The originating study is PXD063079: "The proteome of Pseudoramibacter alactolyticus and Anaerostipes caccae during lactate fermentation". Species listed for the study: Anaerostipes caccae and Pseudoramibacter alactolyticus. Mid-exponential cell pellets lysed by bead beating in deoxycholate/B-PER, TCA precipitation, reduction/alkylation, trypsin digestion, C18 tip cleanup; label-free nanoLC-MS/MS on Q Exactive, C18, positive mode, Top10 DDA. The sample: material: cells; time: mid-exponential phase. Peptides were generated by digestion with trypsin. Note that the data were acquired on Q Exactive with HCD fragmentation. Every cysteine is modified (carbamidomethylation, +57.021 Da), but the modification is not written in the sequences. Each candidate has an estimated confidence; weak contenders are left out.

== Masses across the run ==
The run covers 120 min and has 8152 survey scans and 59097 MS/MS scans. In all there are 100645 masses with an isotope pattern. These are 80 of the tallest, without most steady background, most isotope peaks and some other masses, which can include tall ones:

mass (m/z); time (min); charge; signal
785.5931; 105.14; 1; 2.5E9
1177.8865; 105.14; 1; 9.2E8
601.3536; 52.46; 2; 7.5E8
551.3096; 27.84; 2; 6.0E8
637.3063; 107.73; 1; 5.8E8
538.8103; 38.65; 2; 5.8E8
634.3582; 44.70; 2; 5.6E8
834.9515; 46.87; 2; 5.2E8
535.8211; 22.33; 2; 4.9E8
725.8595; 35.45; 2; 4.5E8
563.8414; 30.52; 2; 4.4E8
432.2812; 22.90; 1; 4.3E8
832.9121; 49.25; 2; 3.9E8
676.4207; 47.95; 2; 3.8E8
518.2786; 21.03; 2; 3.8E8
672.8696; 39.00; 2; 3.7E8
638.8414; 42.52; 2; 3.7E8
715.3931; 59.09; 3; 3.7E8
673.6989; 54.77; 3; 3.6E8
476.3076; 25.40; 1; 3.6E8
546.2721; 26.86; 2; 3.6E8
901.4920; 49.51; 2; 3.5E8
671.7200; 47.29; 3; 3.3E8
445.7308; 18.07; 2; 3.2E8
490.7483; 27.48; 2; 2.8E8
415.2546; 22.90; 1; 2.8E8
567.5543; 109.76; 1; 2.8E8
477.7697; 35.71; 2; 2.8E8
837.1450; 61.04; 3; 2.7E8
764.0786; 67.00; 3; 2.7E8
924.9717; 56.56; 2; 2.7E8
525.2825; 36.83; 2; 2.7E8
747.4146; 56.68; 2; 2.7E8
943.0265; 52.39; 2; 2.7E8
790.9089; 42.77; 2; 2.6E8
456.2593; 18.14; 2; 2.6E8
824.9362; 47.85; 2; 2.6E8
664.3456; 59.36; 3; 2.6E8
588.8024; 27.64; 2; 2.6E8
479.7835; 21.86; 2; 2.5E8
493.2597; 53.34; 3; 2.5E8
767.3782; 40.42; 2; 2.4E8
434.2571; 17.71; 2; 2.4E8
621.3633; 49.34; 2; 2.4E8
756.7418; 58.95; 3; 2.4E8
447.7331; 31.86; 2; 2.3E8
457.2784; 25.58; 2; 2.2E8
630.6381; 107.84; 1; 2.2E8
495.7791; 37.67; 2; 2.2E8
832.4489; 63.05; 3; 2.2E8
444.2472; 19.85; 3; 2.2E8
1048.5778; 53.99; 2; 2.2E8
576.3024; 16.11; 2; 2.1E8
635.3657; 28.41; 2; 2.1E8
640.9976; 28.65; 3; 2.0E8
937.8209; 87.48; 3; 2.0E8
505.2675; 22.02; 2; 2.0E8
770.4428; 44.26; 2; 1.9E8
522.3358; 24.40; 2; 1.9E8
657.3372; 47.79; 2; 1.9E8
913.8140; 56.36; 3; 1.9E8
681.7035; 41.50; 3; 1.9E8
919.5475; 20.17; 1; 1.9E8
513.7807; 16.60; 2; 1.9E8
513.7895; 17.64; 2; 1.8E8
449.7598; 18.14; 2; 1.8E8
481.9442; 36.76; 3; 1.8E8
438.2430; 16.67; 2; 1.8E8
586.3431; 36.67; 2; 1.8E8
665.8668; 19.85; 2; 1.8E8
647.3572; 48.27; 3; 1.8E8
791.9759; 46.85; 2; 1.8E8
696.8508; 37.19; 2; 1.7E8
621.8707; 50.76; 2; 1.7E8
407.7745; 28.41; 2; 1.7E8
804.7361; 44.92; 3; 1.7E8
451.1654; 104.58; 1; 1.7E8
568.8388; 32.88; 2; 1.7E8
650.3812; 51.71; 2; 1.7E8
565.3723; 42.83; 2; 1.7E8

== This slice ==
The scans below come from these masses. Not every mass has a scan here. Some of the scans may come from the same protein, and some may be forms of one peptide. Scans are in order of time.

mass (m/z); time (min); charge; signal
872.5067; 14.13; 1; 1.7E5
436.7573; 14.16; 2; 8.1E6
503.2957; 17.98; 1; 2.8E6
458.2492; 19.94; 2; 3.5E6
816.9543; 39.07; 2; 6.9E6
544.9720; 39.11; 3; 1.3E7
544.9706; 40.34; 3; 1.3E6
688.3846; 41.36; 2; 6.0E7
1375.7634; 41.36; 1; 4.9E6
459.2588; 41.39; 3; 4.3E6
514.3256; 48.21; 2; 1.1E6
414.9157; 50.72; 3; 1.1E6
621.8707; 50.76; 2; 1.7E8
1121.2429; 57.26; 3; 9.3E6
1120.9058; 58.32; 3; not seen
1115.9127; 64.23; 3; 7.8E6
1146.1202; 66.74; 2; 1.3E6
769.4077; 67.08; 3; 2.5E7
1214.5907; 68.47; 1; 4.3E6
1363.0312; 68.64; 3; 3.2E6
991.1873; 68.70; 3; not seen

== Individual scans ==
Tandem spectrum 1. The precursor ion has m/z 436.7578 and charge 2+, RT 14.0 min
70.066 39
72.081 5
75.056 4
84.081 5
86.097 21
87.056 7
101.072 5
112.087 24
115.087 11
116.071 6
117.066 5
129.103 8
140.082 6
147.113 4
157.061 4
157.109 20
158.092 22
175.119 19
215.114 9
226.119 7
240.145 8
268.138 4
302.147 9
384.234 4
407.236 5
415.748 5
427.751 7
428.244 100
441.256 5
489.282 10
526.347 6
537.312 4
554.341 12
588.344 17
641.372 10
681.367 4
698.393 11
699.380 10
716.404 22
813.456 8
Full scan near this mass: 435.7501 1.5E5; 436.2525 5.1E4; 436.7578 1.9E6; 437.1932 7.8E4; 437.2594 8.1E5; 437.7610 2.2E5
Rank 1: RQVGLSGR (99%)
Source protein: Electron transfer flavoprotein FAD-binding domain protein (etfA, B0MCR0, Anaerostipes caccae)
Peak assignments: imm(V) (72.081) | imm(L/I) (86.097) | imm(Q) (101.072) | imm(R-NH3) (112.087) | y1-H2O (157.109) | y1-NH3 (158.092) | y1 (175.119) | y2-NH3 (215.114) | b2-NH3 (268.138) | y3-NH3 (302.147) | b3 (384.234) | p-H2O++ (427.751) | p-NH3++ (428.244) | b4 (441.256) | y5 (489.282) | a5 (526.347) | b5-NH3 (537.312) | b5 (554.341) | y6 (588.344) | b6 (641.372) | b7-NH3 (681.367) | b7 (698.393) | y7-NH3 (699.380) | y7 (716.404)

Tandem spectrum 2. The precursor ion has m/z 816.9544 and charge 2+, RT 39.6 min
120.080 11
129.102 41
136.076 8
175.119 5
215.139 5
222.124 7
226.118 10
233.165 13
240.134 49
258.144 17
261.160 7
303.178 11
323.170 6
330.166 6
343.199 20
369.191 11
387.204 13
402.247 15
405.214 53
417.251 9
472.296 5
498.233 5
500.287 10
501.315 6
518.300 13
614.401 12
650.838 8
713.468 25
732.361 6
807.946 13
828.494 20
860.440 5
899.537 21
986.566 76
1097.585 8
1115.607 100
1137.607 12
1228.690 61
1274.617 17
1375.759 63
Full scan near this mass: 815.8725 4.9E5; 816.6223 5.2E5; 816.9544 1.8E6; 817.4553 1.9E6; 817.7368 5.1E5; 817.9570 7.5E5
Rank 1: EKFIESADVLVVAGR (99%)
Source protein: Electron transfer flavoprotein FAD-binding domain protein (etfA, B0MCR0, Anaerostipes caccae)
Peak assignments: imm(F) (120.080) | y1 (175.119) | int. FI-CO (233.165) | b2-H2O (240.134) | b2 (258.144) | int. FI (261.160) | y3 (303.178) | int. IES (330.166) | b3-H2O (387.204) | y4 (402.247) | b3 (405.214) | b4-H2O (500.287) | y5 (501.315) | b4 (518.300) | y6 (614.401) | y7 (713.468) | p-H2O++ (807.946) | y8 (828.494) | y9 (899.537) | y10 (986.566) | y11 (1115.607) | y12 (1228.690) | y13 (1375.759)

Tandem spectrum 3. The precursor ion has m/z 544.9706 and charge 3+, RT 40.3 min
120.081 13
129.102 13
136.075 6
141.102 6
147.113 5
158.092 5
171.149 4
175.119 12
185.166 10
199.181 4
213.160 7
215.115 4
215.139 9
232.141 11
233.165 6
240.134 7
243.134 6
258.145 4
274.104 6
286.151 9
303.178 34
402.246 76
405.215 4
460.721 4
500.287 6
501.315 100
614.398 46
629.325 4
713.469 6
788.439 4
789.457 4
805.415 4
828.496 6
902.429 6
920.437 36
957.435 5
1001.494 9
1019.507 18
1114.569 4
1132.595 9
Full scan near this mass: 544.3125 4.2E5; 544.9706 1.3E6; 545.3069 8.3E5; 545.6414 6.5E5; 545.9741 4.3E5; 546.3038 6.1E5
The same neutral mass as scan 2, in a different charge state. Shared peaks include scan 2's b3, y1, y3, y4, y5, y6, y7 and y8.
Rank 1: EKFIESADVLVVAGR (99%)
Source protein: Electron transfer flavoprotein FAD-binding domain protein (etfA, B0MCR0, Anaerostipes caccae)
Peak assignments: imm(F) (120.081) | y1-NH3 (158.092) | y1 (175.119) | int. VL-CO (185.166) | int. VL (213.160) | y2-NH3 (215.115) | int. IE-CO (215.139) | y2 (232.141) | b2-H2O (240.134) | int. IE (243.134) | b2 (258.145) | int. SAD (274.104) | y3-NH3 (286.151) | y3 (303.178) | y4 (402.246) | b3 (405.215) | b8++ (460.721) | b4-H2O (500.287) | y5 (501.315) | y6 (614.398) | b5-H2O (629.325) | y7 (713.469) | b7 (805.415) | y8 (828.496) | b8-H2O (902.429) | b8 (920.437) | b9-H2O (1001.494) | b9 (1019.507) | b10-H2O (1114.569) | b10 (1132.595)

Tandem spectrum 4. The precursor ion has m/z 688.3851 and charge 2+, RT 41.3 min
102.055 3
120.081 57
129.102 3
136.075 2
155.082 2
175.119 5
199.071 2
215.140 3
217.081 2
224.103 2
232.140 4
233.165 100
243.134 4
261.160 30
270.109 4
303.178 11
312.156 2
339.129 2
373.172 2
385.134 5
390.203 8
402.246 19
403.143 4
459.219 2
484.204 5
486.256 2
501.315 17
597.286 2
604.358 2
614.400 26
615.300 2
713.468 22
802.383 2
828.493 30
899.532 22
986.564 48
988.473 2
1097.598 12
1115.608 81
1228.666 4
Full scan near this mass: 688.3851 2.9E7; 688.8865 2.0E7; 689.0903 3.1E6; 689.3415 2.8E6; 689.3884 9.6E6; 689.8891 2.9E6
Compared with scan 3, the neutral mass is about 257.13 Da lighter. Recurring here: scan 3's y1, y2, y3, y4, y5, y6, y7 and y8.
Rank 1: FIESADVLVVAGR (99%)
Source protein: Electron transfer flavoprotein FAD-binding domain protein (etfA, B0MCR0, Anaerostipes caccae)
Peak assignments: imm(E) (102.055) | imm(F) (120.081) | y1 (175.119) | int. ES-H2O (199.071) | int. IE-CO (215.140) | int. ES (217.081) | y2 (232.140) | a2 (233.165) | int. IE (243.134) | b2 (261.160) | y3 (303.178) | int. SADV (373.172) | b3 (390.203) | y4 (402.246) | y5 (501.315) | y6 (614.400) | y7 (713.468) | y8 (828.493) | y9 (899.532) | y10 (986.564) | y11-H2O (1097.598) | y11 (1115.608)

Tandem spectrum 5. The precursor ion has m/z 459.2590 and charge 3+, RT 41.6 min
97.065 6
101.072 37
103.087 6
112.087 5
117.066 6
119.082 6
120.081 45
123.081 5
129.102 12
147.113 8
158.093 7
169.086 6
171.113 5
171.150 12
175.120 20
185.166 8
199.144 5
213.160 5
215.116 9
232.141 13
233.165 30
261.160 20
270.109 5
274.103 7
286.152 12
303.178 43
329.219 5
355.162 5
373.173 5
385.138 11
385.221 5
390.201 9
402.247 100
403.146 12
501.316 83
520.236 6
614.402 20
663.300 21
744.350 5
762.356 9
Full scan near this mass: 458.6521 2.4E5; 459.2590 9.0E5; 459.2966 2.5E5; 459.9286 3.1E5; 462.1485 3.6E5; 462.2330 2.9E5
Same neutral mass as scan 4, at another charge and at about the same time. Shared peaks include scan 4's b2, b3, y1, y2, y3, y4, y5 and y6.
Rank 1: FIESADVLVVAGR (99%)
Source protein: Electron transfer flavoprotein FAD-binding domain protein (etfA, B0MCR0, Anaerostipes caccae)
Peak assignments: imm(R-NH3) (112.087) | imm(F) (120.081) | y1-NH3 (158.093) | int. VA (171.113) | int. VV-CO (171.150) | y1 (175.120) | int. VL-CO (185.166) | int. VV (199.144) | int. VL (213.160) | y2-NH3 (215.116) | y2 (232.141) | a2 (233.165) | b2 (261.160) | int. SAD (274.103) | y3-NH3 (286.152) | y3 (303.178) | int. SADV (373.173) | y4-NH3 (385.221) | b3 (390.201) | y4 (402.247) | int. ESAD (403.146) | y5 (501.316) | y6 (614.402) | b6 (663.300)

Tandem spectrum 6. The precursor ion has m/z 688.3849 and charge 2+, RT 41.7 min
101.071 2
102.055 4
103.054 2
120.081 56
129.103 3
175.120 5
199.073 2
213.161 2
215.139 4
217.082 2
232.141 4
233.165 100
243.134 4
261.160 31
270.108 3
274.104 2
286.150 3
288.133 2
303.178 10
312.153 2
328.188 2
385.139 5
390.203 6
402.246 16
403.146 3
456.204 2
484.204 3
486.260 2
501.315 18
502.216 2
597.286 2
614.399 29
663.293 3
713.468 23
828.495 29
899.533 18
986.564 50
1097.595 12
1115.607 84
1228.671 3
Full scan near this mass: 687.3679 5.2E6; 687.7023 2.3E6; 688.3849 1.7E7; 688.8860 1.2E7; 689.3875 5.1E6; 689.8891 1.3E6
The same neutral mass as scan 5, in a different charge state and at about the same time. The peaks in common include that scan's b3, b6, y1, y2, y3, y4, y5 and y6.
Rank 1: FIESADVLVVAGR (99%)
Source protein: Electron transfer flavoprotein FAD-binding domain protein (etfA, B0MCR0, Anaerostipes caccae)
Peak assignments: imm(E) (102.055) | imm(F) (120.081) | y1 (175.120) | int. ES-H2O (199.073) | int. VL (213.161) | int. IE-CO (215.139) | int. ES (217.082) | y2 (232.141) | a2 (233.165) | int. IE (243.134) | b2 (261.160) | int. SAD (274.104) | y3-NH3 (286.150) | y3 (303.178) | int. DVL (328.188) | b3 (390.203) | y4 (402.246) | int. ESAD (403.146) | y5 (501.315) | y6 (614.399) | b6 (663.293) | y7 (713.468) | y8 (828.495) | y9 (899.533) | y10 (986.564) | y11-H2O (1097.595) | y11 (1115.607)

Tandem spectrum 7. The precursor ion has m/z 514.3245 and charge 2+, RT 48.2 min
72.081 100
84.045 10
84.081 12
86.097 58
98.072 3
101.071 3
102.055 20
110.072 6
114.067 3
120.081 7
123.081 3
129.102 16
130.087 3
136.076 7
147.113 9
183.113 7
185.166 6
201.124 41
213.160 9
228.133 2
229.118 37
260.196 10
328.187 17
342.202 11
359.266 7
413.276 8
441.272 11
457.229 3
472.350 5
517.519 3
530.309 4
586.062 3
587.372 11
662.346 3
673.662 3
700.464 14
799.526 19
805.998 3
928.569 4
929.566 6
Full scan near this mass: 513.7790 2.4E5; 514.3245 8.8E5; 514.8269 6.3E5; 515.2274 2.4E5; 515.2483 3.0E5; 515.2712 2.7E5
Rank 1: VEVLDIVLK (99%)
Source protein: Electron transfer flavoprotein FAD-binding domain protein (etfA, B0MCR0, Anaerostipes caccae)
Peak assignments: imm(V) (72.081) | imm(E-H2O) (84.045) | imm(K-NH3) (84.081) | imm(L/I) (86.097) | imm(E) (102.055) | y1-H2O (129.102) | y1-NH3 (130.087) | y1 (147.113) | int. VL-CO (185.166) | a2 (201.124) | int. VL (213.160) | b2 (229.118) | y2 (260.196) | b3 (328.187) | int. EVL (342.202) | y3 (359.266) | a4 (413.276) | b4 (441.272) | int. EVLD (457.229) | y4 (472.350) | y5 (587.372) | y6 (700.464) | y7 (799.526) | y8 (928.569)

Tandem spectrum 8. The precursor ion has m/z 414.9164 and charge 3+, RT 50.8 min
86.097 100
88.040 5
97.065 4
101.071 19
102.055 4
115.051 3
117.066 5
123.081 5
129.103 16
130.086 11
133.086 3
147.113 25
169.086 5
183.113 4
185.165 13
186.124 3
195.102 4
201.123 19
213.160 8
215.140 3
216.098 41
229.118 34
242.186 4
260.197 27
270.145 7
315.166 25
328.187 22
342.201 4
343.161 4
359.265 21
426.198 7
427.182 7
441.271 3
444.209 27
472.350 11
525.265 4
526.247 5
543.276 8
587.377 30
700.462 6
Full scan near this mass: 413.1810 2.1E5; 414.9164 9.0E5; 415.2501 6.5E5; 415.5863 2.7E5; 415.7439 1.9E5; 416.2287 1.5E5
Relative to scan 7, the neutral mass is about 215.09 Da heavier. Recurring here: scan 7's y1, y2, y3, y4, y5 and y6. Moved by the same mass: that scan's b2 to 444.209 (b4 here), b3 to 543.276 (b5 here).
Rank 1: TNVEVLDIVLK (99%)
Source protein: Electron transfer flavoprotein FAD-binding domain protein (etfA, B0MCR0, Anaerostipes caccae)
Peak assignments: imm(L/I) (86.097) | imm(D) (88.040) | imm(E) (102.055) | y1-H2O (129.103) | y1-NH3 (130.086) | y1 (147.113) | int. VL-CO (185.165) | int. VE-CO (201.123) | int. VL (213.160) | b2 (216.098) | int. VE (229.118) | y2-H2O (242.186) | y2 (260.197) | b3 (315.166) | int. VEV (328.187) | int. EVL (342.201) | int. NVE (343.161) | y3 (359.265) | b4-H2O (426.198) | b4-NH3 (427.182) | int. VEVL (441.271) | b4 (444.209) | y4 (472.350) | b5-H2O (525.265) | b5-NH3 (526.247) | b5 (543.276) | y5 (587.377) | y6 (700.462)

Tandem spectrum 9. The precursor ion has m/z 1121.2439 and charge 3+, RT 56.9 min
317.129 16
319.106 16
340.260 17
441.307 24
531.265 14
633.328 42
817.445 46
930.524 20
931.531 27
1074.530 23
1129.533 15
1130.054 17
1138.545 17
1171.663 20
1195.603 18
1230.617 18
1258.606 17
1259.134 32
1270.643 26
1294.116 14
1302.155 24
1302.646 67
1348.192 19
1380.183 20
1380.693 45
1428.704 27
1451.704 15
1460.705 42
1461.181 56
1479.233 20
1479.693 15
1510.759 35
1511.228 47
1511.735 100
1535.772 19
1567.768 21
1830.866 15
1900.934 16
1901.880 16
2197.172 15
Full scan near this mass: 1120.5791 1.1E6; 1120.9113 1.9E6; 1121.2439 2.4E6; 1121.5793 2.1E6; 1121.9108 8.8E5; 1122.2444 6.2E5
Rank 1: LIITCGVSGAIQFVAGM(ox)DHSDQ(deam)IIAINKDEK isolated at M+1 (60%); or LIITCGVSGAIQ(deam)FVAGM(ox)DHSDQIIAINKDEK isolated at M+1 (30%)
Source protein: Electron transfer flavoprotein FAD-binding domain protein (etfA, B0MCR0, Anaerostipes caccae)
Peak assignments (first sequence): int. CGV (317.129) | b3 (340.260) | b4 (441.307) | y5 (633.328) | y7 (817.445) | y8 (930.524) | y8 iso1 (931.531) | y19++ (1074.530) | y20-H2O++ (1129.533) | y20-NH3++ (1130.054) | y20++ (1138.545) | y22++ (1230.617) | y23++ (1259.134) | y11-NH3 (1270.643) | y24-NH3++ (1294.116) | y24++ (1302.646) | y26++ (1380.693) | y27-CH4SO++ (1428.704) | y27-H2O++ (1451.704) | y27++ (1460.705) | y28-CH4SO++ (1479.233) | y28++ (1511.228) | y28++ iso1 (1511.735) | y29-CH4SO++ (1535.772) | y29++ (1567.768) | y16 (1830.866) | y17 (1901.880)

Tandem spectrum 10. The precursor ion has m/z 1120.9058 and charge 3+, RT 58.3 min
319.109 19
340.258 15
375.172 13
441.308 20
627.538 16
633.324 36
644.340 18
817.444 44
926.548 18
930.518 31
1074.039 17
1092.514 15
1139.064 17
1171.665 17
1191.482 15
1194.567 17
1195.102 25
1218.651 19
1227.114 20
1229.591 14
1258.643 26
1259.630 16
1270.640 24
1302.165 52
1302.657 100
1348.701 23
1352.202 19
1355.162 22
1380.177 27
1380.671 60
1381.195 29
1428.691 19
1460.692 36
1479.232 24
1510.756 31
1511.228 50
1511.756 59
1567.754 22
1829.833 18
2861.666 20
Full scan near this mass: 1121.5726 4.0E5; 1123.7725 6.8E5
Rank 1: LIITCGVSGAIQ(deam)FVAGM(ox)DHSDQIIAINKDEK (65%); or LIITCGVSGAIQFVAGM(ox)DHSDQ(deam)IIAINKDEK (10%); or other (25%)
Source protein: Electron transfer flavoprotein FAD-binding domain protein (etfA, B0MCR0, Anaerostipes caccae), if the peptide is right
Peak assignments (first sequence): int. TCG (319.109) | b3 (340.258) | int. ITC (375.172) | b4 (441.308) | y5 (633.324) | y7 (817.444) | y8 (930.518) | y19++ (1074.039) | y10 (1171.665) | y21++ (1195.102) | y24-CH4SO++ (1270.640) | y24++ (1302.657) | y26++ (1380.671) | y27-CH4SO++ (1428.691) | y27++ (1460.692) | y28-CH4SO++ (1479.232) | y28++ (1511.228) | y29++ (1567.754)

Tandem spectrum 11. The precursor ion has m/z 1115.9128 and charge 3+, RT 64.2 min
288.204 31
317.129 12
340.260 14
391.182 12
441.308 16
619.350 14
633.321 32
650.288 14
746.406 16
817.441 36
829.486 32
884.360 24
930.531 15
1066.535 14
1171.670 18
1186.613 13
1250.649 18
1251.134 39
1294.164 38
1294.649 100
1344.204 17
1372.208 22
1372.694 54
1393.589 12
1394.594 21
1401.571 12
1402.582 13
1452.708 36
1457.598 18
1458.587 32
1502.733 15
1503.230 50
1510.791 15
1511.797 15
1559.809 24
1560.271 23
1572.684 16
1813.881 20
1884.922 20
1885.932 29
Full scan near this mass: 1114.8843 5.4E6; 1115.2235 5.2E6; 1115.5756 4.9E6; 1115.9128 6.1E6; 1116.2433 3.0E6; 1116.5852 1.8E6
Rank 1: LIITCGVSGAIQFVAGMDHSDQIIAINKDEK isolated at M+2 (85%); or LIITCGVSGAIQ(deam)FVAGMDHSDQIIAINKDEK isolated at M+1 (10%)
Source protein: Electron transfer flavoprotein FAD-binding domain protein (etfA, B0MCR0, Anaerostipes caccae)
Peak assignments (first sequence): int. CGV (317.129) | b3 (340.260) | y3 (391.182) | b4 (441.308) | y5 (633.321) | y6 (746.406) | y7 (817.441) | y8 (930.531) | y10 (1171.670) | y21++ (1186.613) | y23++ (1250.649) | y24++ (1294.164) | y26++ (1372.208) | y28++ (1502.733) | y28++ iso1 (1503.230) | y13 (1510.791) | y13 iso1 (1511.797) | y16 (1813.881) | y17 (1884.922) | y17 iso1 (1885.932)

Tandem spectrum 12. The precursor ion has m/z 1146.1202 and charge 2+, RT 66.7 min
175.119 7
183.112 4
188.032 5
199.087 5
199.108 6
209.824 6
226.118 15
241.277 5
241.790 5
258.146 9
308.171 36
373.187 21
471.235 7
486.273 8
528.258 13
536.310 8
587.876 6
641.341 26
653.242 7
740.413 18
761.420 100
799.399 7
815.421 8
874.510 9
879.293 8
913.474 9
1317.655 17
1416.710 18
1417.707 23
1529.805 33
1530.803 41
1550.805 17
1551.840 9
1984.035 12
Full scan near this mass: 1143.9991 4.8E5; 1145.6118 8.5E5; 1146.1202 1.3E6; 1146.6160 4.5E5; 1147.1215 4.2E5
Rank 1: VAHYGLVGDLYEVIPQFIEK isolated at M+1 (90%)
Source protein: Electron transfer flavoprotein FAD-binding domain protein (etfA, B0MCR0, Anaerostipes caccae)
Peak assignments: int. PQ (226.118) | y2-H2O (258.146) | b3 (308.171) | int. PQF (373.187) | b4 (471.235) | int. IPQF (486.273) | b5 (528.258) | y4 (536.310) | b6 (641.341) | b7 (740.413) | y6 (761.420) | y7 (874.510) | b12 (1317.655) | b13 (1416.710) | b13 iso1 (1417.707) | b14 (1529.805) | b14 iso1 (1530.803) | y13 (1550.805)

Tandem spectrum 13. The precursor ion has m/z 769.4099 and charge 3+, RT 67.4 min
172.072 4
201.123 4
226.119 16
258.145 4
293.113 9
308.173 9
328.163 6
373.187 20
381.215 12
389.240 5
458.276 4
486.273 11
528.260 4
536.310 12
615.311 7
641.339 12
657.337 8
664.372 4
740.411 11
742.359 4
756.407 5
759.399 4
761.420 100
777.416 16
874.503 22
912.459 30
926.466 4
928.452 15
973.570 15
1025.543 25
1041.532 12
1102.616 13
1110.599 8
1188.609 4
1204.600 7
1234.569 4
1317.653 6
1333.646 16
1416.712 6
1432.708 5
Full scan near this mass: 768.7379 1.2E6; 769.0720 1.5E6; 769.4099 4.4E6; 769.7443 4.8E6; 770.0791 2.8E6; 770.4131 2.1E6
Rank 1: no reliable match

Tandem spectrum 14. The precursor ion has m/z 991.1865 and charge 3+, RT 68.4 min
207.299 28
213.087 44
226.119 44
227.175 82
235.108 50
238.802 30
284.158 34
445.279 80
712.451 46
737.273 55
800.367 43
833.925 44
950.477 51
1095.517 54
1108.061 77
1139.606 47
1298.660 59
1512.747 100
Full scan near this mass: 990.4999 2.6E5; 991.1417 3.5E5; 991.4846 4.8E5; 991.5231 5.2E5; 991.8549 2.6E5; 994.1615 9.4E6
Rank 1: LIITCGVSGAIQFVAGMDHSDQIIAINK (60%); or other (40%)
Source protein: Electron transfer flavoprotein FAD-binding domain protein (etfA, B0MCR0, Anaerostipes caccae), if the peptide is right
Peak assignments: b2 (227.175) | y4 (445.279) | y21++ (1108.061) | y14 (1512.747)

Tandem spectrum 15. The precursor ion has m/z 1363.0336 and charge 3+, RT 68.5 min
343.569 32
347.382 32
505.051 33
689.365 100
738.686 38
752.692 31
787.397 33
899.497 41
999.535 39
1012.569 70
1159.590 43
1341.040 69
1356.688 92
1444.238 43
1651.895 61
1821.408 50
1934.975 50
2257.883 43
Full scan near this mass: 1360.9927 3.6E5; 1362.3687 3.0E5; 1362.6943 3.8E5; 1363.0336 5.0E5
Rank 1: GVKKEEDLLM(ox)LEELADLLGGQVACTRPVAEN(deam)GWLDAK isolated at M+2 (45%); or GVKKEEDLLM(ox)LEELADLLGGQVACTRPVAENGWLDAK isolated at M+3 (10%); or other (45%)
Source protein: Electron transfer flavoprotein FAD-binding domain protein (etfA, B0MCR0, Anaerostipes caccae), if the peptide is right
Peak assignments (first sequence): y6 (689.365) | b8 (899.497) | b9 (1012.569) | b10 (1159.590) | y12 (1356.688)

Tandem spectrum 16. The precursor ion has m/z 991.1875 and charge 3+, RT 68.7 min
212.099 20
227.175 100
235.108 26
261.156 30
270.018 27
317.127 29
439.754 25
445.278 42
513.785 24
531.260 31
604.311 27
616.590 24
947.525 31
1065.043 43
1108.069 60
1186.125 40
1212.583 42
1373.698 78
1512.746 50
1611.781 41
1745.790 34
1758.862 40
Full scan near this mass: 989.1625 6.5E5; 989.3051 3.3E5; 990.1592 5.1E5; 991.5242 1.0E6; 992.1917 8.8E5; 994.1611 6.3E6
Rank 1: LIITCGVSGAIQFVAGMDHSDQIIAINK (90%)
Source protein: Electron transfer flavoprotein FAD-binding domain protein (etfA, B0MCR0, Anaerostipes caccae)
Peak assignments: b2 (227.175) | y2 (261.156) | int. CGV (317.127) | y4 (445.278) | y21++ (1108.069) | y14 (1512.746)

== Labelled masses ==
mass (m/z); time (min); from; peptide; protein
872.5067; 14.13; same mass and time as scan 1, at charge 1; RQVGLSGR; etfA
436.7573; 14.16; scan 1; RQVGLSGR; etfA
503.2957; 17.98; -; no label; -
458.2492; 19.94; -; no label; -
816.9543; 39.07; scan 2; EKFIESADVLVVAGR; etfA
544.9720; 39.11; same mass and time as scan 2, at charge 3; EKFIESADVLVVAGR; etfA
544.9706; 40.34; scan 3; EKFIESADVLVVAGR; etfA
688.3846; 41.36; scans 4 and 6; FIESADVLVVAGR; etfA
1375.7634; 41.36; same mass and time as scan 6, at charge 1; FIESADVLVVAGR; etfA
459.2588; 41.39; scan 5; FIESADVLVVAGR; etfA
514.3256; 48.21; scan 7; VEVLDIVLK; etfA
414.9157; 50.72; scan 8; TNVEVLDIVLK; etfA
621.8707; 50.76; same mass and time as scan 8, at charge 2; TNVEVLDIVLK; etfA
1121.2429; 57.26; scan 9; LIITCGVSGAIQFVAGM(ox)DHSDQ(deam)IIAINKDEK isolated at M+1 (uncertain); etfA
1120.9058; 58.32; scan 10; LIITCGVSGAIQ(deam)FVAGM(ox)DHSDQIIAINKDEK (uncertain); etfA, if the peptide is right
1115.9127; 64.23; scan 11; LIITCGVSGAIQFVAGMDHSDQIIAINKDEK isolated at M+2; etfA
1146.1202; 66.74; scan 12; VAHYGLVGDLYEVIPQFIEK isolated at M+1; etfA
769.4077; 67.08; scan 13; no label; -
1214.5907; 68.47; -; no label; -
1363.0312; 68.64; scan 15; GVKKEEDLLM(ox)LEELADLLGGQVACTRPVAEN(deam)GWLDAK isolated at M+2 (only a guess); etfA, if the peptide is right
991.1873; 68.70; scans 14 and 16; LIITCGVSGAIQFVAGMDHSDQIIAINK; etfA

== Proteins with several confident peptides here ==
- Scans 1, 2, 3, 4, 5, 6, 7, 8, 9, 11, 12 and 16: 8 peptides of Electron transfer flavoprotein FAD-binding domain protein (etfA, B0MCR0, Anaerostipes caccae). These scans cover residues 257-267, 270-284, 322-329, 335-365 and 371-390 of its 397 residues. Scans 10, 14 and 15 may belong here too.